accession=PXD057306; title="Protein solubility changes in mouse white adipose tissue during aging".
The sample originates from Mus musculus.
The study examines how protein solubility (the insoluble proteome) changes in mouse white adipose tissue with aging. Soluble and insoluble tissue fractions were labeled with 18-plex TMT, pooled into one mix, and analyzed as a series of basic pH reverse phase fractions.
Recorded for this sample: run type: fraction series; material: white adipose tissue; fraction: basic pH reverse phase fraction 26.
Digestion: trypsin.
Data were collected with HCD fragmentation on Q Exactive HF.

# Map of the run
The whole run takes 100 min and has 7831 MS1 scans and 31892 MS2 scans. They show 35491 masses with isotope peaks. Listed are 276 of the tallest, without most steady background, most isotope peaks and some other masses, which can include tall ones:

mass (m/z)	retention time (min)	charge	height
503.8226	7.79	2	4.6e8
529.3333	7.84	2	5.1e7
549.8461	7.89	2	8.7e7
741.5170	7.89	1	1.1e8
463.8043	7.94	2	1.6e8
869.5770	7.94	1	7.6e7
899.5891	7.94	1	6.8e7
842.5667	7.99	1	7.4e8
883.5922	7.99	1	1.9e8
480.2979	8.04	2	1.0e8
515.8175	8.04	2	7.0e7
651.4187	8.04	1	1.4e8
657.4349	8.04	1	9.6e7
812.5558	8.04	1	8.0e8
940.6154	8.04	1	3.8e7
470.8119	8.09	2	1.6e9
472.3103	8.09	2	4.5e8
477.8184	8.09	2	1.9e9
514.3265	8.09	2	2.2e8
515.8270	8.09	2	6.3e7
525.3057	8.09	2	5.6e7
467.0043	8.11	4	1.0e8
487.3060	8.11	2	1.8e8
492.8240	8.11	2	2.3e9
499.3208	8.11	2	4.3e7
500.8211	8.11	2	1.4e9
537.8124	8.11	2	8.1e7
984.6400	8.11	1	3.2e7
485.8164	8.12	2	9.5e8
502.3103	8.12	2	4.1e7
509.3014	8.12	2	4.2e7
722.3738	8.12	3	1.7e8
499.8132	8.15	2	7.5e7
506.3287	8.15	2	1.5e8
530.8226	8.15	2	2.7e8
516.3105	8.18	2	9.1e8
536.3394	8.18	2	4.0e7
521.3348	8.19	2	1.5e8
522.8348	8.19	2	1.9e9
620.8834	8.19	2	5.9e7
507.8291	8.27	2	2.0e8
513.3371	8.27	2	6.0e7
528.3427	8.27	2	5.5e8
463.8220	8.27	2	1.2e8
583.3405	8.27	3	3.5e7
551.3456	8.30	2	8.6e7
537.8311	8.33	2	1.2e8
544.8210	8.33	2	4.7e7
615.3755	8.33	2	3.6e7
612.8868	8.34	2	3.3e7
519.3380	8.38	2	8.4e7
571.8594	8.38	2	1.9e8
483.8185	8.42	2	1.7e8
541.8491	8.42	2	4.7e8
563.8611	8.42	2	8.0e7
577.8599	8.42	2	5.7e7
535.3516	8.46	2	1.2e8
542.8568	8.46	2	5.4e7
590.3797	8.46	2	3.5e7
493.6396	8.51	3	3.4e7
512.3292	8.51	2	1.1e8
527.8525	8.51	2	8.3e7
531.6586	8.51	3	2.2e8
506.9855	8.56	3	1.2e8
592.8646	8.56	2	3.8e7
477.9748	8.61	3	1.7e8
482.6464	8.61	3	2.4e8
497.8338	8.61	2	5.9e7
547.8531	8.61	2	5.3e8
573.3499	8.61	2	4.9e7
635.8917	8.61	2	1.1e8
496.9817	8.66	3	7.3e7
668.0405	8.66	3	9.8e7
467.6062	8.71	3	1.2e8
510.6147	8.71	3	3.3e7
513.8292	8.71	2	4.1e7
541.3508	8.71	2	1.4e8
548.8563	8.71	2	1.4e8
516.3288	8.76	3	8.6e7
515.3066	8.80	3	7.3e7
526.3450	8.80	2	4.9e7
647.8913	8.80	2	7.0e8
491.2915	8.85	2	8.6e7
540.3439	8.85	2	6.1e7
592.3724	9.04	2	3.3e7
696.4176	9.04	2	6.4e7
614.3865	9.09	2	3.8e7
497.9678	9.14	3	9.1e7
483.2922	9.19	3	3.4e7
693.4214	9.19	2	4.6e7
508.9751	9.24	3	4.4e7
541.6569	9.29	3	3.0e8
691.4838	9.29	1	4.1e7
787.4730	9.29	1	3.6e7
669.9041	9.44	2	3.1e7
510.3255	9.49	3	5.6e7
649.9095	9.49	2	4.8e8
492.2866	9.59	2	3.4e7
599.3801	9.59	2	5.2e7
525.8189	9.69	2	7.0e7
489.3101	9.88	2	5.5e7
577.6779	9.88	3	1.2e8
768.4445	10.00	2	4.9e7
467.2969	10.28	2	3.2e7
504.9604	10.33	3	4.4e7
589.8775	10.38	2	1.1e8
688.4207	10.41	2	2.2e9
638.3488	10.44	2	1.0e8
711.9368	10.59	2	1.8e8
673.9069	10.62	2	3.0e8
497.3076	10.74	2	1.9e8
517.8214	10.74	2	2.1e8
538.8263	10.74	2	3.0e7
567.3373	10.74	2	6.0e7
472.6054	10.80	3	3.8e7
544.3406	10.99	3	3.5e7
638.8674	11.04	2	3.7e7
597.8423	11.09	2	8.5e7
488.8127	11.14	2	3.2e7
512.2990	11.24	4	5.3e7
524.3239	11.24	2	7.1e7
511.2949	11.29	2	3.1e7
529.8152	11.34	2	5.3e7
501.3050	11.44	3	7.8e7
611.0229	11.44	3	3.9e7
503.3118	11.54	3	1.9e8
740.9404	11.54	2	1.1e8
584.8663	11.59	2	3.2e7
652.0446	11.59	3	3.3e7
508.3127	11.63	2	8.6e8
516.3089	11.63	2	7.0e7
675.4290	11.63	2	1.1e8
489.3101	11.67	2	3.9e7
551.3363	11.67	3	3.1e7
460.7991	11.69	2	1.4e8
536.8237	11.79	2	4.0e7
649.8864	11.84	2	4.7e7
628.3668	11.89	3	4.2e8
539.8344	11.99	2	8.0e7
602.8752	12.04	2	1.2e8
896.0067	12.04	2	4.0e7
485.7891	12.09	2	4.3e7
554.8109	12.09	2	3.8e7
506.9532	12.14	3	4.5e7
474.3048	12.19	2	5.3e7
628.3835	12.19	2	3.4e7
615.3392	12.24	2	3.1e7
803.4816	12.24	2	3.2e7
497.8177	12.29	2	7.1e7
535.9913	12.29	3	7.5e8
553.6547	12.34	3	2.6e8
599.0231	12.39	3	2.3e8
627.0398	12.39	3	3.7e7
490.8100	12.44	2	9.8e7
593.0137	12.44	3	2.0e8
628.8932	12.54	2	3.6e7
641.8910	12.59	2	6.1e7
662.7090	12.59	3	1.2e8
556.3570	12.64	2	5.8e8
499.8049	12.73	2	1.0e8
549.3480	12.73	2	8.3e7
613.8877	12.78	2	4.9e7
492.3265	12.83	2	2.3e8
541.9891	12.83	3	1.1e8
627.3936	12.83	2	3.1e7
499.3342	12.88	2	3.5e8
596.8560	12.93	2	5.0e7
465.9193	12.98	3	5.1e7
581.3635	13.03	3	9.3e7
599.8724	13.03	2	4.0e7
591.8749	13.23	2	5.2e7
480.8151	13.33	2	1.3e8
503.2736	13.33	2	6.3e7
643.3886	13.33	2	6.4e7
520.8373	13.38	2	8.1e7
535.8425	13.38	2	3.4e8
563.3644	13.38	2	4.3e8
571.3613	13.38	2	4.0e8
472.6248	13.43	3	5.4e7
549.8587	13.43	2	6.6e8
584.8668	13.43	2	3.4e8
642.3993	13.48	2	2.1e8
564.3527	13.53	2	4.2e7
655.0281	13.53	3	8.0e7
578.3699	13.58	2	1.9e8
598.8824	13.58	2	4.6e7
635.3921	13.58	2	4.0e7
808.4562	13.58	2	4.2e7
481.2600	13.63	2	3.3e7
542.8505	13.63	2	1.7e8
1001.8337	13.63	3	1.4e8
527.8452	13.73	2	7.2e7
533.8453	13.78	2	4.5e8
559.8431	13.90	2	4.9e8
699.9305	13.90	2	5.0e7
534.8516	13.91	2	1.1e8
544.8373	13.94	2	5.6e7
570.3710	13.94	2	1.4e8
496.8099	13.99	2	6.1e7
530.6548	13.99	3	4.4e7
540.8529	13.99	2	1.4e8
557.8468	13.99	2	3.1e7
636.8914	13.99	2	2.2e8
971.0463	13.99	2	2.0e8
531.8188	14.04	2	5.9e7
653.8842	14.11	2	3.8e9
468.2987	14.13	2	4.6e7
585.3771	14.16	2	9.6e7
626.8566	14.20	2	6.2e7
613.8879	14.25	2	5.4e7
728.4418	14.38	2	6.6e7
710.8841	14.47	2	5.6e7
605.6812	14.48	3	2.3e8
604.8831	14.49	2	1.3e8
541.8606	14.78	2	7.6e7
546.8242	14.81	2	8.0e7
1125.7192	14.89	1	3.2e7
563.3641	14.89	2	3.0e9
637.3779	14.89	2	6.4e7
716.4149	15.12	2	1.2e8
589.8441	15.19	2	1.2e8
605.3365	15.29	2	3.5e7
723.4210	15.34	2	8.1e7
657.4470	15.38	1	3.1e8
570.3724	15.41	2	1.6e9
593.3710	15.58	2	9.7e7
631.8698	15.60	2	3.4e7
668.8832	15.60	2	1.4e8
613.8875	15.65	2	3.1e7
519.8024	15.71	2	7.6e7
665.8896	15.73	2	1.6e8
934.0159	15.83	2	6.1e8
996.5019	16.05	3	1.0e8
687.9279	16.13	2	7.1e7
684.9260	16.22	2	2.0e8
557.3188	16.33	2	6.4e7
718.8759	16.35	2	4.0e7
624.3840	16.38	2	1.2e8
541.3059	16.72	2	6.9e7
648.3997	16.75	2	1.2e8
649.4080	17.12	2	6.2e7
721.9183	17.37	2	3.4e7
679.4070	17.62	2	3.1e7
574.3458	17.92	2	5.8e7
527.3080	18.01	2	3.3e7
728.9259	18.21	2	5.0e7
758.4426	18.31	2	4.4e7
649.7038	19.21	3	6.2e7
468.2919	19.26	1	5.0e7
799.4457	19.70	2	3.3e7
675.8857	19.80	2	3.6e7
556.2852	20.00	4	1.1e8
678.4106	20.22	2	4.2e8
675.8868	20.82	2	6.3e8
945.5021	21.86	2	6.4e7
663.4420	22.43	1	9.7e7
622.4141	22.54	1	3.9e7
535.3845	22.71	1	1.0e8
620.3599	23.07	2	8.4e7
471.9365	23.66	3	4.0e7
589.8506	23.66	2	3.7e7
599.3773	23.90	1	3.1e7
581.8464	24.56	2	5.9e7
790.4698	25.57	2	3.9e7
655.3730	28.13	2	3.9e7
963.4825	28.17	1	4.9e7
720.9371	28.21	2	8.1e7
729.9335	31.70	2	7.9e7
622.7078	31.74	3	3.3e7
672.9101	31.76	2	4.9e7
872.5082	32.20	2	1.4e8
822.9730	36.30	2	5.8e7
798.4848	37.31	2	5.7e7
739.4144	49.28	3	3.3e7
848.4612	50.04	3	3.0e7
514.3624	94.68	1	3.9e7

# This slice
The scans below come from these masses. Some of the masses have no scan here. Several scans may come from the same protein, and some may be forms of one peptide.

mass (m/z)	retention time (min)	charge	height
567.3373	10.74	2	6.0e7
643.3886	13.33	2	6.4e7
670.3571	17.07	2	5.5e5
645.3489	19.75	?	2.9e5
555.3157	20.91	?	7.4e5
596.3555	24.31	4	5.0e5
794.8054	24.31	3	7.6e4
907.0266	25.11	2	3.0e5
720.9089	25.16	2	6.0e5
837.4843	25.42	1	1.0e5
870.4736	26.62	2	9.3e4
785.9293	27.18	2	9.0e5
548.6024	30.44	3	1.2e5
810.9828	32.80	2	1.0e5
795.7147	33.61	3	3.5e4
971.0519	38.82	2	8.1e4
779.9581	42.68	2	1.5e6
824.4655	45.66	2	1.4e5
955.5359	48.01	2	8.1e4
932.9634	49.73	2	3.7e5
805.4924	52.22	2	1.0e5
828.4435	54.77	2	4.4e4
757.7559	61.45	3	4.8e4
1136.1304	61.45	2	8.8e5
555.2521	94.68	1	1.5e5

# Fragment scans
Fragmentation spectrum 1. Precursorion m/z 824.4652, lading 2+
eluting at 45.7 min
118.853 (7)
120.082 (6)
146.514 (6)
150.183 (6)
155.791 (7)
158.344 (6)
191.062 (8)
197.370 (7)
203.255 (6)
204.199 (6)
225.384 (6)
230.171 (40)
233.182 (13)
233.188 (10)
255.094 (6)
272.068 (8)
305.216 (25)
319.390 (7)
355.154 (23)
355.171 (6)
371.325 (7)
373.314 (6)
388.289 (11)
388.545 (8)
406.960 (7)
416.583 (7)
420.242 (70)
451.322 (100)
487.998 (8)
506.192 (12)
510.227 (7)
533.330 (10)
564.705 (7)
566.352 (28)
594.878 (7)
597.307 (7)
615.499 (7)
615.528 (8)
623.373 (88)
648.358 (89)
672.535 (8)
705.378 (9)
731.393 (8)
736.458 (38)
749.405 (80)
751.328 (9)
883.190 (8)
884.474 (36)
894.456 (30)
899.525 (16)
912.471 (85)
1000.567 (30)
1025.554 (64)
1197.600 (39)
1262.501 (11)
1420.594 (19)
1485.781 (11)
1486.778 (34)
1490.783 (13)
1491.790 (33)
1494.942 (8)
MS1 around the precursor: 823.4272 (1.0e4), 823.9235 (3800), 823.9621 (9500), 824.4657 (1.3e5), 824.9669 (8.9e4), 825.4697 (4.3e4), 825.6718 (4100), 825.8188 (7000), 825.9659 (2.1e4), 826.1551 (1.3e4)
Candidate: [TMTpro]-DLDTYLGDK[TMTpro] 99%
Protein: Hematopoietic prostaglandin D synthase (Hpgds, Q9JHF7)
Assigned peaks: 451.322: y1; 566.352: y2; 623.373: y3; 736.458: y4; 899.525: y5; 1000.567: y6; 420.242: b1; 533.330: b2; 648.358: b3; 749.405: b4; 912.471: b5; 1025.554: b6; 1197.600: b8; 731.393: b4-H2O; 894.456: b5-H2O; 884.474: a5; 305.216: tag ion

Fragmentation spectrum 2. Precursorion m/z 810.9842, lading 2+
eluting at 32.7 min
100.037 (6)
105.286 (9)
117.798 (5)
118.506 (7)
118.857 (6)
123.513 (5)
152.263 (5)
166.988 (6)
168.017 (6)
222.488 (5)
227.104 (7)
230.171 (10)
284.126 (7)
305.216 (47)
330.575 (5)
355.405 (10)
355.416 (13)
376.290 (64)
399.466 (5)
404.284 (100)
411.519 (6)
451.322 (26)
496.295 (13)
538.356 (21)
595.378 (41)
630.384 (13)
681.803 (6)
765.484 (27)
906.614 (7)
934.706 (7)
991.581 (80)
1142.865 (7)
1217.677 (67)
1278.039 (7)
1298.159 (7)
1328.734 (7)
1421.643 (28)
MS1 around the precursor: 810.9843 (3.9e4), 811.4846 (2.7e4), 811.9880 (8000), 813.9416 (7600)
Candidate: [TMTpro]-VPEPEGLGSK[TMTpro] 99%
Protein: Isoform PLEC-1A of Plectin (Plec, Q9QXS1-3)
Assigned peaks: 451.322: y1; 538.356: y2; 595.378: y3; 765.484: y5; 991.581: y7; 496.295: y7++; 1217.677: y9; 404.284: b1; 630.384: b3; 376.290: a1; 227.104: internal PE; 284.126: internal PEG; 305.216: tag ion

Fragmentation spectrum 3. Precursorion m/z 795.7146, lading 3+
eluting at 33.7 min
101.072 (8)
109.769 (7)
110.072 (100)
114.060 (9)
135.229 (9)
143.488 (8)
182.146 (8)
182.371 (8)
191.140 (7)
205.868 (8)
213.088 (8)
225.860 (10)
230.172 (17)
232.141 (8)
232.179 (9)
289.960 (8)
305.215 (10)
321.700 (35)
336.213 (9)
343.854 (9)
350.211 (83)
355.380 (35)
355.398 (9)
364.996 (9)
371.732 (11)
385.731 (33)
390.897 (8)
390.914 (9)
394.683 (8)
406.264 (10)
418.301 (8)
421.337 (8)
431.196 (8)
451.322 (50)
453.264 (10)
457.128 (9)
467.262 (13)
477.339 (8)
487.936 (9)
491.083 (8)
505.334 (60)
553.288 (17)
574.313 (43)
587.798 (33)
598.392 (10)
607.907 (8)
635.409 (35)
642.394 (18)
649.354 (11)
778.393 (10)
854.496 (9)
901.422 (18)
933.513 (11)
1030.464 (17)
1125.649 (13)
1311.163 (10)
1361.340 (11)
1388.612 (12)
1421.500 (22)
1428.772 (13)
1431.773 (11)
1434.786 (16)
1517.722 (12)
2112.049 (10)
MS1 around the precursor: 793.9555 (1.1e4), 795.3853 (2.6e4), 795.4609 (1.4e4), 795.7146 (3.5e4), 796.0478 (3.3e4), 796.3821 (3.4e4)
Candidate: [TMTpro]-SLHGAYGDSVEEM[Oxidation]DWGVGR 90%
Protein: Steryl-sulfatase (Sts, P50427)
Assigned peaks: 232.141: y2; 574.313: y5; 505.334: b2; 642.394: b3; 321.700: b3++; 350.211: b4++; 385.731: b5++; 933.513: b6; 467.262: b6++; 553.288: b8++; 901.422: y8-CH4SO; 1030.464: y9-CH4SO; 1388.612: y13-CH4SO; 587.798: b9-H2O++; 477.339: a2; 110.072: imm H; 305.215: tag ion

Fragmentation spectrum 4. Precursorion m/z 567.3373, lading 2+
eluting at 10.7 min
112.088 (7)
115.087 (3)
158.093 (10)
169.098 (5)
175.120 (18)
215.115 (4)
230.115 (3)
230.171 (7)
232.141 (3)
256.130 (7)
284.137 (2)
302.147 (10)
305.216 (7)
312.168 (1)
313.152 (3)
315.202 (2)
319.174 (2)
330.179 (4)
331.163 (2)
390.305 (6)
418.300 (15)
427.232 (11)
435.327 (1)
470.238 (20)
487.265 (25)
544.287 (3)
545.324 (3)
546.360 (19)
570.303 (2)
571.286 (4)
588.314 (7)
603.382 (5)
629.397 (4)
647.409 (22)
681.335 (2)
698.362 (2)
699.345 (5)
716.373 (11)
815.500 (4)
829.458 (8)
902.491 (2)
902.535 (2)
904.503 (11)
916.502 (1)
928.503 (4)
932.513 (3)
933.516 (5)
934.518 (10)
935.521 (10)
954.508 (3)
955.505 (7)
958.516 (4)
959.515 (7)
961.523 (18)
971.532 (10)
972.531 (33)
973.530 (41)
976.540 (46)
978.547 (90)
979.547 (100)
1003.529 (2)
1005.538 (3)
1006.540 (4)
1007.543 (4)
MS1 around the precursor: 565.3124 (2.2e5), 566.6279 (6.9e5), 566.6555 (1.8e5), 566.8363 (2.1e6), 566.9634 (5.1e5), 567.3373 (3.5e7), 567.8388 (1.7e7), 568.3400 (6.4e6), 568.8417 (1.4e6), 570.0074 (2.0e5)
Candidate: [TMTpro]-LQTPASGR 99%
Protein: Peroxiredoxin-like 2A (Prxl2a, Q9CYH2)
Assigned peaks: 175.120: y1; 232.141: y2; 319.174: y3; 487.265: y5; 588.314: y6; 716.373: y7; 418.300: b1; 546.360: b2; 647.409: b3; 815.500: b5; 902.535: b6; 158.093: y1-NH3; 215.115: y2-NH3; 302.147: y3-NH3; 470.238: y5-NH3; 570.303: y6-H2O; 571.286: y6-NH3; 698.362: y7-H2O; 699.345: y7-NH3; 629.397: b3-H2O; 390.305: a1; 256.130: internal PAS; 313.152: internal PASG; 112.088: imm R-NH3; 305.216: tag ion

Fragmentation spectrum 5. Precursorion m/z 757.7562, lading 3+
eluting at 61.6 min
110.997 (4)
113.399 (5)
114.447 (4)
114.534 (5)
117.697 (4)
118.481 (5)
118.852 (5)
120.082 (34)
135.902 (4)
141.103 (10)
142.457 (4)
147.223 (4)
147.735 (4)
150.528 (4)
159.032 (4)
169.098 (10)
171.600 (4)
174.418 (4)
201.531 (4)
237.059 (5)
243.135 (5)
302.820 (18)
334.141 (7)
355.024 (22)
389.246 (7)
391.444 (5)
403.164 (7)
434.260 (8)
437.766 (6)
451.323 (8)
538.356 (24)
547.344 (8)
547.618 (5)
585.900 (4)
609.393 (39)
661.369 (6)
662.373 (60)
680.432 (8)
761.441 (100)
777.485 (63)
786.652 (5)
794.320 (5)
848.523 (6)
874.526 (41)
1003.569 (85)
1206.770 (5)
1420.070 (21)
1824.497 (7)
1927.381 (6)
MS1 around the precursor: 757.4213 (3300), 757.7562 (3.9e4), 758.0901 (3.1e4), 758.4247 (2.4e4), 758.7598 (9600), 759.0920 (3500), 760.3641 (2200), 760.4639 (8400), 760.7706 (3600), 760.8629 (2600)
Candidate: [TMTpro]-EIDVLEFGESAPAASK[TMTpro] 99%
Protein: Paralemmin-1 (Palm, Q9Z0P4)
Assigned peaks: 451.323: y1; 538.356: y2; 609.393: y3; 680.432: y4; 777.485: y5; 389.246: y5++; 848.523: y6; 434.260: b1; 547.344: b2; 662.373: b3; 761.441: b4; 874.526: b5; 1003.569: b6; 141.103: internal AP-CO; 169.098: internal AP; 243.135: internal LE; 334.141: internal EFG; 120.082: imm F

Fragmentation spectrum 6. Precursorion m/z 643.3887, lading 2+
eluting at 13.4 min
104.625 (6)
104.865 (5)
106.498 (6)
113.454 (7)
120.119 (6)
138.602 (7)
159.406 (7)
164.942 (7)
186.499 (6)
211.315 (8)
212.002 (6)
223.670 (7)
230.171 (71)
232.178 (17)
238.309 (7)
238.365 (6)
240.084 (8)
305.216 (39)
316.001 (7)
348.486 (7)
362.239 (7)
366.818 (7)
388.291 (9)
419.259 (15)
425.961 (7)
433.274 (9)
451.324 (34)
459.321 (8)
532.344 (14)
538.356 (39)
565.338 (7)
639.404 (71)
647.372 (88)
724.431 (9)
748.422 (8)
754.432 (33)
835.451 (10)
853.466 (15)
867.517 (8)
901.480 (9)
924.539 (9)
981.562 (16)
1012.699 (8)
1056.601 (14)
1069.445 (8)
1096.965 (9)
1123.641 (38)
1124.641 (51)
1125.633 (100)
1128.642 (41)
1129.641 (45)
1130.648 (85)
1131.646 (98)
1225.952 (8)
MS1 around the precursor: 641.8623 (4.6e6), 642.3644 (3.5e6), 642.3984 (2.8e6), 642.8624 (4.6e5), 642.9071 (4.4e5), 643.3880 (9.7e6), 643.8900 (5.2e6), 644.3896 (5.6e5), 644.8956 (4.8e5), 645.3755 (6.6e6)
Candidate: [TMTpro]-GGLDTSK[TMTpro] 99%
Protein: Perilipin-4 (Plin4, O88492)
Assigned peaks: 451.324: y1; 538.356: y2; 639.404: y3; 754.432: y4; 867.517: y5; 924.539: y6; 362.239: b1; 419.259: b2; 532.344: b3; 647.372: b4; 748.422: b5; 835.451: b6; 305.216: tag ion

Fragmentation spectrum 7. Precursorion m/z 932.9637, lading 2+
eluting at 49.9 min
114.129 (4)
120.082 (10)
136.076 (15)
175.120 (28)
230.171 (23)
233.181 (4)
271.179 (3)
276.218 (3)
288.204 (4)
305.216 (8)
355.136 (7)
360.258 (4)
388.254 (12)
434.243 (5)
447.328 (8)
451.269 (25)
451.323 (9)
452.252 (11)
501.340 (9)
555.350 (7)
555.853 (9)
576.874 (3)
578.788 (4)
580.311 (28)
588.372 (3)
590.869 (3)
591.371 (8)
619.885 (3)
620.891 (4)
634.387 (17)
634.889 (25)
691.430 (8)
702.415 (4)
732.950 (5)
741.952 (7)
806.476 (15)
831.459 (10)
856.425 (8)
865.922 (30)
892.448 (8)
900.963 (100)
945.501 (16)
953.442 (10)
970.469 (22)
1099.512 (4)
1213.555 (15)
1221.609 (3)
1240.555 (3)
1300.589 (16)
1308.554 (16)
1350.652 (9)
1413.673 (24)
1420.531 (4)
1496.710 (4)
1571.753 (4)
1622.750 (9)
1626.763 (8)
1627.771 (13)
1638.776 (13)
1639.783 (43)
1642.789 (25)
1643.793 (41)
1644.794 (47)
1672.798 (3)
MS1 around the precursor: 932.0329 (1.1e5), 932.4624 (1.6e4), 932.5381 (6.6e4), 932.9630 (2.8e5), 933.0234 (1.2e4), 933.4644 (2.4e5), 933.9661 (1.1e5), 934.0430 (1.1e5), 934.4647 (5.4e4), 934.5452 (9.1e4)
Candidate: [TMTpro]-M[Oxidation]LSNENFEEYLR 99%
Protein: Retinol-binding protein 1 (Rbp1, Q00915)
Assigned peaks: 175.120: y1; 288.204: y2; 451.269: y3; 580.311: y4; 856.425: y6; 970.469: y7; 1099.512: y8; 1213.555: y9; 1300.589: y10; 1413.673: y11; 452.252: b1; 271.179: y2-NH3; 434.243: y3-NH3; 953.442: y7-NH3; 501.340: b2-CH4SO; 588.372: b3-CH4SO; 702.415: b4-CH4SO; 831.459: b5-CH4SO; 945.501: b6-CH4SO; 1221.609: b8-CH4SO; 1350.652: b9-CH4SO; 1672.798: b11-H2O; 900.963: precursor-CH4SO++; 120.082: imm F; 136.076: imm Y; 305.216: tag ion

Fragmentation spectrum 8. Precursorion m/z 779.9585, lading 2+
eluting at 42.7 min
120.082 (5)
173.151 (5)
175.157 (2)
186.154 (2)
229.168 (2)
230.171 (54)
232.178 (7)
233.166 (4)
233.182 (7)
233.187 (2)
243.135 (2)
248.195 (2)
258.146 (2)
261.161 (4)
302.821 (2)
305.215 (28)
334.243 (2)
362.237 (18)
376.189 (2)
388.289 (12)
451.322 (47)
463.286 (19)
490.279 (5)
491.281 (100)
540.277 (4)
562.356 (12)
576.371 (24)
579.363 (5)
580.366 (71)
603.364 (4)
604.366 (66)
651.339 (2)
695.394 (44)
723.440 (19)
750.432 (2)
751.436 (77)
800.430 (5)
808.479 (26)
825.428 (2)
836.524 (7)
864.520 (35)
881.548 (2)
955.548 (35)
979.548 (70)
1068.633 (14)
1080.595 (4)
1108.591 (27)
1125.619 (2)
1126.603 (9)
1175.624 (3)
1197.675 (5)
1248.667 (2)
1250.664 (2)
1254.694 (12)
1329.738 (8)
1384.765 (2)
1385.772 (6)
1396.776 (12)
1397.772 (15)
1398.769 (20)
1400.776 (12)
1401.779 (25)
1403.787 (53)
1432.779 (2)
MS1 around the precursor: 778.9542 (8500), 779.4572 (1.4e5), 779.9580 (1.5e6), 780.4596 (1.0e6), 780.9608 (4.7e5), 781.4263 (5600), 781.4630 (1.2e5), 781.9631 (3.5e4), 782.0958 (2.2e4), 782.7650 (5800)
Candidate: [TMTpro]-GEIFLDEK[TMTpro] 99%
Protein: Peroxiredoxin-like 2A (Prxl2a, Q9CYH2)
Assigned peaks: 451.322: y1; 580.366: y2; 695.394: y3; 808.479: y4; 955.548: y5; 1068.633: y6; 1197.675: y7; 362.237: b1; 491.281: b2; 604.366: b3; 751.436: b4; 864.520: b5; 979.548: b6; 1108.591: b7; 562.356: y2-H2O; 334.243: a1; 463.286: a2; 576.371: a3; 723.440: a4; 836.524: a5; 1080.595: a7; 233.166: internal IF-CO; 243.135: internal EI; 261.161: internal IF; 376.189: internal FLD; 120.082: imm F; 305.215: tag ion

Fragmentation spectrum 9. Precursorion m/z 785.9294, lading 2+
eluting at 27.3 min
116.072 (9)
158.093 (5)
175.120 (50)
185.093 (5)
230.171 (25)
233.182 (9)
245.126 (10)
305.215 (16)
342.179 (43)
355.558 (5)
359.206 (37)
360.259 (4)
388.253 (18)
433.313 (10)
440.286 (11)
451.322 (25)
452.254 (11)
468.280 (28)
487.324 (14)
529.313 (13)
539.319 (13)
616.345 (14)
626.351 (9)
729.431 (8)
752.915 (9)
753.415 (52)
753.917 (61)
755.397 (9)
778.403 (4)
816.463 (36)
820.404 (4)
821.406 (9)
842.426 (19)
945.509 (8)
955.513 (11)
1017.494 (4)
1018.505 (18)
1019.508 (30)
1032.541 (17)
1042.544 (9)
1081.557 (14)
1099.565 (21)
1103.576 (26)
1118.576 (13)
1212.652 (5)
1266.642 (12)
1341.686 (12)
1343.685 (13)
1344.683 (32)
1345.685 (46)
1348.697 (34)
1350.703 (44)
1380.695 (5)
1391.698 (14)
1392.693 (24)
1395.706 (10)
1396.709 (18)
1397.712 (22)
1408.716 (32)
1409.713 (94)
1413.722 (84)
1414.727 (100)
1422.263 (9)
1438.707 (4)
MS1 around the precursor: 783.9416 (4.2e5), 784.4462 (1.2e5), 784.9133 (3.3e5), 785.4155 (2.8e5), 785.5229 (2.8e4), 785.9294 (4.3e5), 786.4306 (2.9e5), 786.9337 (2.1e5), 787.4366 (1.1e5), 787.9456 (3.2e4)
Candidate: [TMTpro]-YASESISGIPSR 99%
Protein: Immunoglobulin kappa variable 5-48 (Igkv5-48, P01642)
Assigned peaks: 175.120: y1; 359.206: y3; 529.313: y5; 616.345: y6; 729.431: y7; 816.463: y8; 945.509: y9; 1032.541: y10; 1103.576: y11; 468.280: b1; 539.319: b2; 626.351: b3; 755.397: b4; 842.426: b5; 955.513: b6; 1042.544: b7; 1099.565: b8; 1212.652: b9; 158.093: y1-NH3; 245.126: y2-NH3; 342.179: y3-NH3; 1081.557: b8-H2O; 440.286: a1; 305.215: tag ion

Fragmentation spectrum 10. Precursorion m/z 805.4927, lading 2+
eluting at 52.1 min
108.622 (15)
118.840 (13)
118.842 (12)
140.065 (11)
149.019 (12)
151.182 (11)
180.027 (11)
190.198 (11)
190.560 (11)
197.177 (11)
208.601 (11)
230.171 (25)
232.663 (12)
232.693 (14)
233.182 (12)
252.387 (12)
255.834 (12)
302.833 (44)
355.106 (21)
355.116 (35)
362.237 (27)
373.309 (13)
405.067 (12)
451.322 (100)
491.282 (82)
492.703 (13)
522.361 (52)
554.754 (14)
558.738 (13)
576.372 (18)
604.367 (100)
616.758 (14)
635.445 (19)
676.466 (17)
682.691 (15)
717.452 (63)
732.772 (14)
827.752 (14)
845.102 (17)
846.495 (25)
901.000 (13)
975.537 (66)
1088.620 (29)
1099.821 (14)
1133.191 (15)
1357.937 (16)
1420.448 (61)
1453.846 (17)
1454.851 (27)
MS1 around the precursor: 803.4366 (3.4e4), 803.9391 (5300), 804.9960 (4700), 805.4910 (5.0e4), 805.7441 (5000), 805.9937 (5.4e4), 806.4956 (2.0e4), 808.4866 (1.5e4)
Candidate: [TMTpro]-GEILEEIAK[TMTpro] 99%
Protein: RNA-binding protein 47 (Rbm47, Q91WT8)
Assigned peaks: 451.322: y1; 522.361: y2; 635.445: y3; 362.237: b1; 491.282: b2; 604.367: b3; 717.452: b4; 846.495: b5; 975.537: b6; 1088.620: b7; 576.372: a3

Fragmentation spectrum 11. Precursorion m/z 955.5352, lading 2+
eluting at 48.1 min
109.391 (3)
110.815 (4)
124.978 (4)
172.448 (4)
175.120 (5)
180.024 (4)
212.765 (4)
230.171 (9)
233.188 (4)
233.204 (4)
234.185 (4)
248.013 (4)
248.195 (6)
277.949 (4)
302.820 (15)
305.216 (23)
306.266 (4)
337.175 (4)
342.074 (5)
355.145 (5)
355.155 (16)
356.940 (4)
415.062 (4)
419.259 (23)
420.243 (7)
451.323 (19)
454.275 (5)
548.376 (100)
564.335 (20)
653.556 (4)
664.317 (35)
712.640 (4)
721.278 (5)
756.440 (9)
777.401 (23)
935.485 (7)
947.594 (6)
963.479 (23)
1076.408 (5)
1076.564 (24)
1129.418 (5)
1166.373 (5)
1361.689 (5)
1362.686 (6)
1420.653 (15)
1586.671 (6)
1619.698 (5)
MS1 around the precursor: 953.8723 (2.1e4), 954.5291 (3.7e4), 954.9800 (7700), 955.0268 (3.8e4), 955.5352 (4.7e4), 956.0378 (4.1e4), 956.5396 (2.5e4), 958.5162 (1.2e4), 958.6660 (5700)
Candidate: [TMTpro]-DEDLWISAQPK[TMTpro] 99%
Protein: RIKEN cDNA 4930523C07 gene (4930523C07Rik, E9Q2T4)
Assigned peaks: 451.323: y1; 548.376: y2; 947.594: y6; 420.243: b1; 664.317: b3; 777.401: b4; 963.479: b5; 1076.564: b6; 1362.686: b9; 935.485: a5; 305.216: tag ion

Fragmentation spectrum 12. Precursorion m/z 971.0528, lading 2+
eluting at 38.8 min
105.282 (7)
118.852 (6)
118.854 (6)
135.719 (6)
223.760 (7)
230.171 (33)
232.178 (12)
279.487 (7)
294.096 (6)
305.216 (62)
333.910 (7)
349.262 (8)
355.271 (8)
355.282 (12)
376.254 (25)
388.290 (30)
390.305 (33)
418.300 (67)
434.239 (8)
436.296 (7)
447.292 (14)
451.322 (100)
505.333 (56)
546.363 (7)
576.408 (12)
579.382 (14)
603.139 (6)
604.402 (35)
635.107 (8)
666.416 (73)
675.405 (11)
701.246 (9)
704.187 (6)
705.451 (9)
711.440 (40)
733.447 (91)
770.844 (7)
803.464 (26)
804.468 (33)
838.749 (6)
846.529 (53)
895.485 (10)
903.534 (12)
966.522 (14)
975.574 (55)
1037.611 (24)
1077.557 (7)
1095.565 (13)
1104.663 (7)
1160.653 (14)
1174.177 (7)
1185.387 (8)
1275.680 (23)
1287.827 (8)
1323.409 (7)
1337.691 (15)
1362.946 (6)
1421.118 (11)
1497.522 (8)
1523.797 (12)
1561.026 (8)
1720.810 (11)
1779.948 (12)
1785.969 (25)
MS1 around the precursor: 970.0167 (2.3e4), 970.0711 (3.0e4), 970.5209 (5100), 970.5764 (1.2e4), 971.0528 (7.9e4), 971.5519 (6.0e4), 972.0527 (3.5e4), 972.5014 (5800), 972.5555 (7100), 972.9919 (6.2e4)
Candidate: [TMTpro]-LSVELEANDSQK[TMTpro] 99%
Protein: Protein EFR3 homolog A (Efr3a, Q8BG67)
Assigned peaks: 451.322: y1; 579.382: y2; 666.416: y3; 895.485: y5; 966.522: y6; 1095.565: y7; 1337.691: y9; 1523.797: y11; 418.300: b1; 505.333: b2; 604.402: b3; 733.447: b4; 846.529: b5; 975.574: b6; 1160.653: b8; 1275.680: b9; 1077.557: y7-H2O; 390.305: a1; 576.408: a3; 705.451: a4; 305.216: tag ion

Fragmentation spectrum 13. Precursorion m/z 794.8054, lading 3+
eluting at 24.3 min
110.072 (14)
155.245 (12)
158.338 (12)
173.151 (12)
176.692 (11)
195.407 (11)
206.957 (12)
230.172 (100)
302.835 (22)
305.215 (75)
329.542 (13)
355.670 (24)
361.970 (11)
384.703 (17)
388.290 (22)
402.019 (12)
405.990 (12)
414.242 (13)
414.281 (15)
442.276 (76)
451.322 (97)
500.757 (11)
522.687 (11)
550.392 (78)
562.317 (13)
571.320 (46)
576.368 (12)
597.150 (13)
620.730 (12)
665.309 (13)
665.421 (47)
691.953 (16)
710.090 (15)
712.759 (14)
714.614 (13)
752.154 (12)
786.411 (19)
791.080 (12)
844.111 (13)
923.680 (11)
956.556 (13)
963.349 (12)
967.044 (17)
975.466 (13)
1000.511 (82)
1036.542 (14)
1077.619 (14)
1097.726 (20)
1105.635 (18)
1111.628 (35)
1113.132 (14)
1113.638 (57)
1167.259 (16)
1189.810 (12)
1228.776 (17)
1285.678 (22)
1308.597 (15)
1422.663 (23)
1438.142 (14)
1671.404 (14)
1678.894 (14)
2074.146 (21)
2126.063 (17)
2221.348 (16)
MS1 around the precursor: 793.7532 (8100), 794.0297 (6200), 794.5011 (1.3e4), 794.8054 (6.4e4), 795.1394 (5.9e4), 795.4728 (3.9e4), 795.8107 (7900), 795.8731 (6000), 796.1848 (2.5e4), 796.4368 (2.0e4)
Candidate: [TMTpro]-HESQVDSVVK[TMTpro]DVK[TMTpro] 99%
Protein: Receptor expression-enhancing protein (Reep5, G3X8R0)
Assigned peaks: 451.322: y1; 550.392: y2; 665.421: y3; 1097.726: y4; 691.953: y7++; 442.276: b1; 571.320: b2; 786.411: b4; 1000.511: b6; 500.757: b6++; 1285.678: b9; 384.703: b4-H2O++; 414.281: a1; 110.072: imm H; 305.215: tag ion

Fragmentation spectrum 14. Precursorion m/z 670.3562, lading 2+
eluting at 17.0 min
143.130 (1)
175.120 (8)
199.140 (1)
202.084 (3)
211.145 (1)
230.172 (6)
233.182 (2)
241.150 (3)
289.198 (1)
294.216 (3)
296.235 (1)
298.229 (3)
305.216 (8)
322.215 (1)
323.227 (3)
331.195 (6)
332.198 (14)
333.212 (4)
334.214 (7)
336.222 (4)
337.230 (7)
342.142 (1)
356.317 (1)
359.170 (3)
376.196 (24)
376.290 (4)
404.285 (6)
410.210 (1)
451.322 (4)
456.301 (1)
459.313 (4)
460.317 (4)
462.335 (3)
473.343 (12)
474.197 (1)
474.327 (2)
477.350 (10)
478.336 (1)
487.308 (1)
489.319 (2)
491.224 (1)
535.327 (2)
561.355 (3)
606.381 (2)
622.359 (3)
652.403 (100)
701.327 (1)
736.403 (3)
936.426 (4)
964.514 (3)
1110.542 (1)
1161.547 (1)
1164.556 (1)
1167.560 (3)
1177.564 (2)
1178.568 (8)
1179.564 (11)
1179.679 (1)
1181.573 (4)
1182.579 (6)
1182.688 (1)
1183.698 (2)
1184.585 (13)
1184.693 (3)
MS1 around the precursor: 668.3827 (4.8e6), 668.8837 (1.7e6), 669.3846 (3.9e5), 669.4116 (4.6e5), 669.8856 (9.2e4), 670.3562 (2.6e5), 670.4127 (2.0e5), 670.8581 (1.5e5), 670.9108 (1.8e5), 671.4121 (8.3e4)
Candidate: [TMTpro]-VMSNLDSNR 99%
Protein: Protein S100-A4 (S100a4, P07091)
Assigned peaks: 175.120: y1; 376.196: y3; 491.224: y4; 936.426: y8; 404.285: b1; 535.327: b2; 622.359: b3; 736.403: b4; 964.514: b6; 359.170: y3-NH3; 474.197: y4-NH3; 701.327: y6-NH3; 376.290: a1; 305.216: tag ion

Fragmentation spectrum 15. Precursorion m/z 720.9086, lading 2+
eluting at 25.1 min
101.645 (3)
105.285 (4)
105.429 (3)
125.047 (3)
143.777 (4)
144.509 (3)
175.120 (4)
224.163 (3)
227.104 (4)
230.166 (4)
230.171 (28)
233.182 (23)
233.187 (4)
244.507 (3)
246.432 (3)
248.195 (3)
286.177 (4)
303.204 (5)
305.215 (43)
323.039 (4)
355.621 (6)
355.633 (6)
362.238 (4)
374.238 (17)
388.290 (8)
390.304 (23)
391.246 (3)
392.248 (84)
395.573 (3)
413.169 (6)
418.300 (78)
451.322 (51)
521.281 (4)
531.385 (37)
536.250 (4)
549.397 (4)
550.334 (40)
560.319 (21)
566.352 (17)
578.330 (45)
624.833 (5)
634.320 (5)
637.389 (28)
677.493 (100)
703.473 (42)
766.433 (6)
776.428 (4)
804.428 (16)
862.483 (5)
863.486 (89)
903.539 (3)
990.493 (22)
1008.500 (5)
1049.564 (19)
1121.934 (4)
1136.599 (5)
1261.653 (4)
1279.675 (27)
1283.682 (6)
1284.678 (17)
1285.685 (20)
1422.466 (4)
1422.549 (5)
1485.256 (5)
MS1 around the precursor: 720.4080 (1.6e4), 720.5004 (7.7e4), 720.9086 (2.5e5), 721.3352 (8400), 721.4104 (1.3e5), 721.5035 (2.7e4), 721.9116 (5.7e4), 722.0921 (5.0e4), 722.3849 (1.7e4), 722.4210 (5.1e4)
Candidate: [TMTpro]-SWPEADK[TMTpro] 99%
Protein: C-type lectin domain family 10 member A (Clec10a, P49300)
Assigned peaks: 451.322: y1; 566.352: y2; 637.389: y3; 766.433: y4; 863.486: y5; 1049.564: y6; 392.248: b1; 578.330: b2; 804.428: b4; 990.493: b6; 560.319: b2-H2O; 550.334: a2; 776.428: a4; 227.104: internal PE; 413.169: internal PEAD; 305.215: tag ion

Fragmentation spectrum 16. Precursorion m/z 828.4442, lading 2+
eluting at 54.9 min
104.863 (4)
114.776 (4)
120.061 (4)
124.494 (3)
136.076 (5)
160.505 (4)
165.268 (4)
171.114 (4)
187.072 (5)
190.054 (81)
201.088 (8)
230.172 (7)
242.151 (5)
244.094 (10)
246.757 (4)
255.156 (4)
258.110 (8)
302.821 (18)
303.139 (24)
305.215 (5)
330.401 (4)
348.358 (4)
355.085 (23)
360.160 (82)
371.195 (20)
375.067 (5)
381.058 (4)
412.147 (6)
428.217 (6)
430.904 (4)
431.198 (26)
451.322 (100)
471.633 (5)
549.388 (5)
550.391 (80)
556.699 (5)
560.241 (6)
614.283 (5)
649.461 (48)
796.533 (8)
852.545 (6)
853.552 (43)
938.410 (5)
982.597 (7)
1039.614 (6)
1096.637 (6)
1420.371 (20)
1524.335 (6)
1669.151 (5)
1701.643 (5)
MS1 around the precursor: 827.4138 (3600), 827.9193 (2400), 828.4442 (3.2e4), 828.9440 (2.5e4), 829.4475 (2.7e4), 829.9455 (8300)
Candidate: [Acetyl]-M[Oxidation]LGAEGGEGFVVK[TMTpro] 99%
Protein: Heterogeneous nuclear ribonucleoprotein H (Hnrnph1, O35737)
Assigned peaks: 451.322: y1; 550.391: y2; 649.461: y3; 796.533: y4; 853.552: y5; 982.597: y6; 1039.614: y7; 1096.637: y8; 190.054: b1; 303.139: b2; 360.160: b3; 431.198: b4; 560.241: b5; 171.114: internal LG; 187.072: internal EG; 201.088: internal AE; 242.151: internal LGA; 244.094: internal EGG; 258.110: internal GAE; 371.195: internal LGAE; 305.215: tag ion

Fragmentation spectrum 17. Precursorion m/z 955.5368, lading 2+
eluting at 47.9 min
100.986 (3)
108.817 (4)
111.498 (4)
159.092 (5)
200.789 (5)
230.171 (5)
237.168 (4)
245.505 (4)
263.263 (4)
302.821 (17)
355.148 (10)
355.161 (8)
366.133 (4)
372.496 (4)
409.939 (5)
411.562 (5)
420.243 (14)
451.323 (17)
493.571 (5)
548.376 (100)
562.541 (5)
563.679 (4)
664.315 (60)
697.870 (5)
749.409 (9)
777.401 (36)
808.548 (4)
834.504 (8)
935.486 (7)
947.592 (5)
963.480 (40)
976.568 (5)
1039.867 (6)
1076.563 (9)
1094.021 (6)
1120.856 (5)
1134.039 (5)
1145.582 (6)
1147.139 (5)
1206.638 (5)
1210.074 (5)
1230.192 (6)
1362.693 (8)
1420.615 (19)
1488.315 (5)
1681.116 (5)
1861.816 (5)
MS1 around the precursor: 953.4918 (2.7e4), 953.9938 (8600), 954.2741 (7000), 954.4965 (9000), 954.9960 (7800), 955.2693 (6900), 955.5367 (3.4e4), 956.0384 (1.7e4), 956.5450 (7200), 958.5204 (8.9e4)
Same precursor as scan 11 and at about the same time. Recurring here: scan 11's b3, b4, b5, b6, b9, y1, y2 and y6.
Candidate: [TMTpro]-DEDLWISAQPK[TMTpro] 99%
Protein: RIKEN cDNA 4930523C07 gene (4930523C07Rik, E9Q2T4)
Assigned peaks: 451.323: y1; 548.376: y2; 834.504: y5; 947.592: y6; 420.243: b1; 664.315: b3; 777.401: b4; 963.480: b5; 1076.563: b6; 1362.693: b9; 1145.582: b7-H2O; 749.409: a4; 935.486: a5; 159.092: imm W

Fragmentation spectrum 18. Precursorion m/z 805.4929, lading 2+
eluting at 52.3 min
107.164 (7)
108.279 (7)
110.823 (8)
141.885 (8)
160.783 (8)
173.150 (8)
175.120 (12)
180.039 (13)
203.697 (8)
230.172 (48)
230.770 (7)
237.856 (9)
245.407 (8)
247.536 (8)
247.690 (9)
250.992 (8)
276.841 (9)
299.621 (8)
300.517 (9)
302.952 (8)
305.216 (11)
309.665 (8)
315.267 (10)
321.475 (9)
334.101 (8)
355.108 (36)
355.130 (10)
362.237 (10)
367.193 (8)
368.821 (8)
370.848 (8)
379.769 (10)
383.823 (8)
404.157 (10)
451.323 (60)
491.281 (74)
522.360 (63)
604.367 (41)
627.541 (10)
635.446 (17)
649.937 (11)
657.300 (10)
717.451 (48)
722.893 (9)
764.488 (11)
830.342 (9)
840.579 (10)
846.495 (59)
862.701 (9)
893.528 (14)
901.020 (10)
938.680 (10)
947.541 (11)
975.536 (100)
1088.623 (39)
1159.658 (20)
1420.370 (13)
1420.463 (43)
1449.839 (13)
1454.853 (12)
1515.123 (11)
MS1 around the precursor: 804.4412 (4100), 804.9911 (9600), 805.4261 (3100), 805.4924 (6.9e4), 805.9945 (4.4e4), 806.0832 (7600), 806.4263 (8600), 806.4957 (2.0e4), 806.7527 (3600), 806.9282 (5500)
Same precursor as scan 10 and at about the same time. Shared peaks include that scan's b3, b4, b5, b6, b7, y1, y2 and y3.
Candidate: [TMTpro]-GEILEEIAK[TMTpro] 99%
Protein: RNA-binding protein 47 (Rbm47, Q91WT8)
Assigned peaks: 451.323: y1; 522.360: y2; 635.446: y3; 764.488: y4; 893.528: y5; 362.237: b1; 491.281: b2; 604.367: b3; 717.451: b4; 846.495: b5; 975.536: b6; 1088.623: b7; 1159.658: b8; 947.541: a6; 305.216: tag ion

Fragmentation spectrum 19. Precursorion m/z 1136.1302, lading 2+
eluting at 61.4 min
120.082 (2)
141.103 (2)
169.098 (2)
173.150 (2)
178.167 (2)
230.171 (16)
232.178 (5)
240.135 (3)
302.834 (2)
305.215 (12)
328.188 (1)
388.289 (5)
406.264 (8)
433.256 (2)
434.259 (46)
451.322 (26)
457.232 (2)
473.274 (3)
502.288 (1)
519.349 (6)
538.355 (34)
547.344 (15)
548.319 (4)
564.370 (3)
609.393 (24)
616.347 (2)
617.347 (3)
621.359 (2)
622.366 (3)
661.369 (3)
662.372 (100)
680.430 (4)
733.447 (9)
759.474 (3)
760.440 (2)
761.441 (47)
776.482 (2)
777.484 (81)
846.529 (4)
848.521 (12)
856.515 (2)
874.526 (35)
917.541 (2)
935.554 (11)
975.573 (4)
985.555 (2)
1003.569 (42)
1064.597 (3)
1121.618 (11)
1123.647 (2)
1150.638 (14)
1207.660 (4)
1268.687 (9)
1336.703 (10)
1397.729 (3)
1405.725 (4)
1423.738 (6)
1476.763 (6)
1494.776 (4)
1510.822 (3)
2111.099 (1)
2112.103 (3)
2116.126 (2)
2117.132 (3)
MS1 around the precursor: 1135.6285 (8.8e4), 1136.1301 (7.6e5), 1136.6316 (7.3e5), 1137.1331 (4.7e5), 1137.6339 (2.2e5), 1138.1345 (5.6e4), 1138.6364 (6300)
Same neutral mass as scan 5, in a different charge state and at about the same time. Shared peaks include scan 5's b5, b6, y1, y2, y3, y4, y5 and y6.
Candidate: [TMTpro]-EIDVLEFGESAPAASK[TMTpro] 99%
Protein: Paralemmin-1 (Palm, Q9Z0P4)
Assigned peaks: 451.322: y1; 538.355: y2; 609.393: y3; 680.430: y4; 777.484: y5; 848.521: y6; 935.554: y7; 1064.597: y8; 1121.618: y9; 1268.687: y10; 1397.729: y11; 1510.822: y12; 434.259: b1; 547.344: b2; 662.372: b3; 761.441: b4; 874.526: b5; 1003.569: b6; 1150.638: b7; 1207.660: b8; 1336.703: b9; 1423.738: b10; 1494.776: b11; 759.474: y5-H2O; 917.541: y7-H2O; 856.515: b5-H2O; 985.555: b6-H2O; 1405.725: b10-H2O; 1476.763: b11-H2O; 406.264: a1; 519.349: a2; 733.447: a4; 846.529: a5; 975.573: a6; 141.103: internal AP-CO; 169.098: internal AP; 240.135: internal APA; 328.188: internal IDV; 457.232: internal DVLE; 120.082: imm F; 305.215: tag ion

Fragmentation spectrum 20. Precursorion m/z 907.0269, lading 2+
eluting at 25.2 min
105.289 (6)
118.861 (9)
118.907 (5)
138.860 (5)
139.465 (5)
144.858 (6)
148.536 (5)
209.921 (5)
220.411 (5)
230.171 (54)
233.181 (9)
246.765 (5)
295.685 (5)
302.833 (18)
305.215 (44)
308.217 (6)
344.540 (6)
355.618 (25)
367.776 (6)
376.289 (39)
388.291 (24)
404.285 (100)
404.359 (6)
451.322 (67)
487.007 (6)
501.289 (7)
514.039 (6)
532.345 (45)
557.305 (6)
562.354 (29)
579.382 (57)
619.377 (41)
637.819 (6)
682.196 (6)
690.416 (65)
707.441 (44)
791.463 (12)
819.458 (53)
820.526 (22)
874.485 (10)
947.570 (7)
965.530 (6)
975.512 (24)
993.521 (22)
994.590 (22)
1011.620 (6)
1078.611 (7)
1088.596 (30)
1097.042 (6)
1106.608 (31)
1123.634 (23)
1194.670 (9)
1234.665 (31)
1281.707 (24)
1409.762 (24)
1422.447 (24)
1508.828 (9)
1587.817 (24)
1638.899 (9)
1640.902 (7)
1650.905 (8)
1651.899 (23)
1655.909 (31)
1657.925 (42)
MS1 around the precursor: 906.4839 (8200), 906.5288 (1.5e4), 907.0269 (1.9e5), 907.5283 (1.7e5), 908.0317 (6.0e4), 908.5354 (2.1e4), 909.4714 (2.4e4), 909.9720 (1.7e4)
Candidate: [TMTpro]-VQSAESSLQQK[TMTpro] 99%
Protein: RUN and FYVE domain-containing protein 1 (Rufy1, Q8BIJ7)
Assigned peaks: 451.322: y1; 579.382: y2; 707.441: y3; 820.526: y4; 994.590: y6; 1123.634: y7; 1194.670: y8; 1281.707: y9; 1409.762: y10; 404.285: b1; 532.345: b2; 619.377: b3; 690.416: b4; 819.458: b5; 993.521: b7; 1106.608: b8; 1234.665: b9; 562.354: y2-NH3; 975.512: b7-H2O; 1088.596: b8-H2O; 376.289: a1; 791.463: a5; 965.530: a7; 1078.611: a8; 305.215: tag ion

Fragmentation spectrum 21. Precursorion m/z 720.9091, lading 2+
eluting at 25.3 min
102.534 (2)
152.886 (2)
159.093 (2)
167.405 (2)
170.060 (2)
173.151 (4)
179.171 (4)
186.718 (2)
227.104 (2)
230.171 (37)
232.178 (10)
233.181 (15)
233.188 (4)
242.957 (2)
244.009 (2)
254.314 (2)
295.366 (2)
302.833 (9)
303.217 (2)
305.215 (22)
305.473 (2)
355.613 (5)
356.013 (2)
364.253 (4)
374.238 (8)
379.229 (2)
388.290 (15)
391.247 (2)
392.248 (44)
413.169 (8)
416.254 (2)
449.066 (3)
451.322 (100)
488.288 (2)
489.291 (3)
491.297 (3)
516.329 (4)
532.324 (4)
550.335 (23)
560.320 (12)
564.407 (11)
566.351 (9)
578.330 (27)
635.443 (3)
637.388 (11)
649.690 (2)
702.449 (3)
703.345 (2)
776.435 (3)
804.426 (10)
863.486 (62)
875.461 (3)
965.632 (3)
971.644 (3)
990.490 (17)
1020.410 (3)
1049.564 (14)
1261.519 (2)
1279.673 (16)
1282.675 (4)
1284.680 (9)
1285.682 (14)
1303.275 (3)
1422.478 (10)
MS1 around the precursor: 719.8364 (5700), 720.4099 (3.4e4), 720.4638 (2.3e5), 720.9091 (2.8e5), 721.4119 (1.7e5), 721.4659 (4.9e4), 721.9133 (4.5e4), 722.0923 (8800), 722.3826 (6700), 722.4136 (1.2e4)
The same precursor as scan 15 and at about the same time. Recurring here: scan 15's b2, b4, b6, y1, y2, y3, y5 and y6.
Candidate: [TMTpro]-SWPEADK[TMTpro] 95%
Protein: C-type lectin domain family 10 member A (Clec10a, P49300)
Assigned peaks: 451.322: y1; 566.351: y2; 637.388: y3; 863.486: y5; 1049.564: y6; 392.248: b1; 578.330: b2; 804.426: b4; 875.461: b5; 990.490: b6; 560.320: b2-H2O; 364.253: a1; 550.335: a2; 776.435: a4; 227.104: internal PE; 413.169: internal PEAD; 159.093: imm W; 305.215: tag ion

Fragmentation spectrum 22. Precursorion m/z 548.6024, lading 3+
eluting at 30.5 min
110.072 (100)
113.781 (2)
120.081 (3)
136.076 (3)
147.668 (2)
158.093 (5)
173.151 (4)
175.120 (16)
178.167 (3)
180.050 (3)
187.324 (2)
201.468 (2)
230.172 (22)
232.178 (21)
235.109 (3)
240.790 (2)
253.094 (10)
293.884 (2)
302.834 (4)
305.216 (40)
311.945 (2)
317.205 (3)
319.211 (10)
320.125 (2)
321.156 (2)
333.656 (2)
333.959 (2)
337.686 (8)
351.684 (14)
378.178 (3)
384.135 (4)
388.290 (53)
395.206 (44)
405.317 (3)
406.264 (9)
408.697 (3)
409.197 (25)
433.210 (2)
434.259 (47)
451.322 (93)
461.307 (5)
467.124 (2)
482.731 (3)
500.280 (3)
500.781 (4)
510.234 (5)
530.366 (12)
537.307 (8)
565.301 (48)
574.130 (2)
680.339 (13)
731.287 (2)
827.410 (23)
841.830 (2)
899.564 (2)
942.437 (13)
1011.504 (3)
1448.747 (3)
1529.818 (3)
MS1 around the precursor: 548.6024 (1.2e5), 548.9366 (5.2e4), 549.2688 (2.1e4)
Candidate: [TMTpro]-EMHDFGLDGYR 99%
Protein: Sperm acrosome membrane-associated protein 3 (Spaca3, Q9D9X8)
Assigned peaks: 175.120: y1; 395.206: y3; 510.234: y4; 680.339: y6; 827.410: y7; 942.437: y8; 434.259: b1; 565.301: b2; 351.684: b3++; 409.197: b4++; 482.731: b5++; 158.093: y1-NH3; 321.156: y2-NH3; 378.178: y3-NH3; 406.264: a1; 537.307: a2; 253.094: internal HD; 320.125: internal DFG; 384.135: internal MHD; 433.210: internal DFGL; 110.072: imm H; 120.081: imm F; 136.076: imm Y; 305.216: tag ion

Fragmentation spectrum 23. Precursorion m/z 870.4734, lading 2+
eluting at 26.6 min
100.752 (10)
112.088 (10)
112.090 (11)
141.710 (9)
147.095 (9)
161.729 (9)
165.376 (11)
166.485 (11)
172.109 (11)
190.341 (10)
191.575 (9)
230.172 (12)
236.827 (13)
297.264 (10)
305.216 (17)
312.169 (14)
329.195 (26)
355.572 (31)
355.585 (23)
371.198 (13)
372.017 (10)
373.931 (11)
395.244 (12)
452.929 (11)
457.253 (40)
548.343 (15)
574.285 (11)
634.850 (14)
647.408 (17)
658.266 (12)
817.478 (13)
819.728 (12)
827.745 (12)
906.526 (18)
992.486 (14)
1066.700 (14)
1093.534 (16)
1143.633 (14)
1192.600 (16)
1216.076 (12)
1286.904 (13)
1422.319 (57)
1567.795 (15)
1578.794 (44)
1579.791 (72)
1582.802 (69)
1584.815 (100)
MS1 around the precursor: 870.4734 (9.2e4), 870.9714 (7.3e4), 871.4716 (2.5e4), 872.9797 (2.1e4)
Candidate: [TMTpro]-SGVVTSATFEQPGR 90%
Protein: CDP-diacylglycerol--glycerol-3-phosphate 3-phosphatidyltransferase, mitochondrial (Pgs1, Q8BHF7)
Assigned peaks: 329.195: y3; 457.253: y4; 992.486: y9; 1093.534: y10; 1192.600: y11; 548.343: b3; 647.408: b4; 906.526: b7; 312.169: y3-NH3; 817.478: b6-H2O; 112.088: imm R-NH3; 305.216: tag ion

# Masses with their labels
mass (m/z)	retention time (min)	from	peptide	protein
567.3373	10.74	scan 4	[TMTpro]-LQTPASGR	Prxl2a
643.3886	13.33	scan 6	[TMTpro]-GGLDTSK[TMTpro]	Plin4
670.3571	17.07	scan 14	[TMTpro]-VMSNLDSNR	S100a4
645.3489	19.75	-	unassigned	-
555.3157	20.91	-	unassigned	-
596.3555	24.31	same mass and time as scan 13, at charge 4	[TMTpro]-HESQVDSVVK[TMTpro]DVK[TMTpro]	Reep5
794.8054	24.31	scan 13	[TMTpro]-HESQVDSVVK[TMTpro]DVK[TMTpro]	Reep5
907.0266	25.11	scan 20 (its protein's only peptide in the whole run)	[TMTpro]-VQSAESSLQQK[TMTpro]	Rufy1 (rests on one peptide)
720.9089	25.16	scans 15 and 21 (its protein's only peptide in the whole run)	[TMTpro]-SWPEADK[TMTpro]	Clec10a (rests on one peptide)
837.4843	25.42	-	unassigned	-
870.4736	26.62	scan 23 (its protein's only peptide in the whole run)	[TMTpro]-SGVVTSATFEQPGR	Pgs1 (rests on one peptide)
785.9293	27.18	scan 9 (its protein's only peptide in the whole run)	[TMTpro]-YASESISGIPSR	Igkv5-48 (rests on one peptide)
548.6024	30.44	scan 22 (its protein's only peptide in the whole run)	[TMTpro]-EMHDFGLDGYR	Spaca3 (rests on one peptide)
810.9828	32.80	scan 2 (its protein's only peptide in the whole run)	[TMTpro]-VPEPEGLGSK[TMTpro]	Plec (rests on one peptide)
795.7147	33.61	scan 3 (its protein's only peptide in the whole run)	[TMTpro]-SLHGAYGDSVEEM[Oxidation]DWGVGR	Sts (rests on one peptide)
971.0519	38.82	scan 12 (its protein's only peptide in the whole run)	[TMTpro]-LSVELEANDSQK[TMTpro]	Efr3a (rests on one peptide)
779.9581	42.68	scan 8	[TMTpro]-GEIFLDEK[TMTpro]	Prxl2a
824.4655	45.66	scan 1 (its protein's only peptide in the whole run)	[TMTpro]-DLDTYLGDK[TMTpro]	Hpgds (rests on one peptide)
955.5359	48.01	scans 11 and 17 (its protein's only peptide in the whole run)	[TMTpro]-DEDLWISAQPK[TMTpro]	RIKEN cDNA 4930523C07 gene (E9Q2T4) (rests on one peptide)
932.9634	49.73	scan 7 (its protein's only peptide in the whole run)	[TMTpro]-M[Oxidation]LSNENFEEYLR	Rbp1 (rests on one peptide)
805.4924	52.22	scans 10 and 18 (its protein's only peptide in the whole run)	[TMTpro]-GEILEEIAK[TMTpro]	Rbm47 (rests on one peptide)
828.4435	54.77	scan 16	[Acetyl]-M[Oxidation]LGAEGGEGFVVK[TMTpro]	Hnrnph1
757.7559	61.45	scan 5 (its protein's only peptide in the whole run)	[TMTpro]-EIDVLEFGESAPAASK[TMTpro]	Palm (rests on one peptide)
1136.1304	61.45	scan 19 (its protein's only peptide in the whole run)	[TMTpro]-EIDVLEFGESAPAASK[TMTpro]	Palm (rests on one peptide)
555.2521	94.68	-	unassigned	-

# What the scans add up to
- Scans 4 and 8: 2 peptides of Peroxiredoxin-like 2A (Prxl2a, Q9CYH2). These scans cover residues 119-126 and 210-217 of its 218 residues.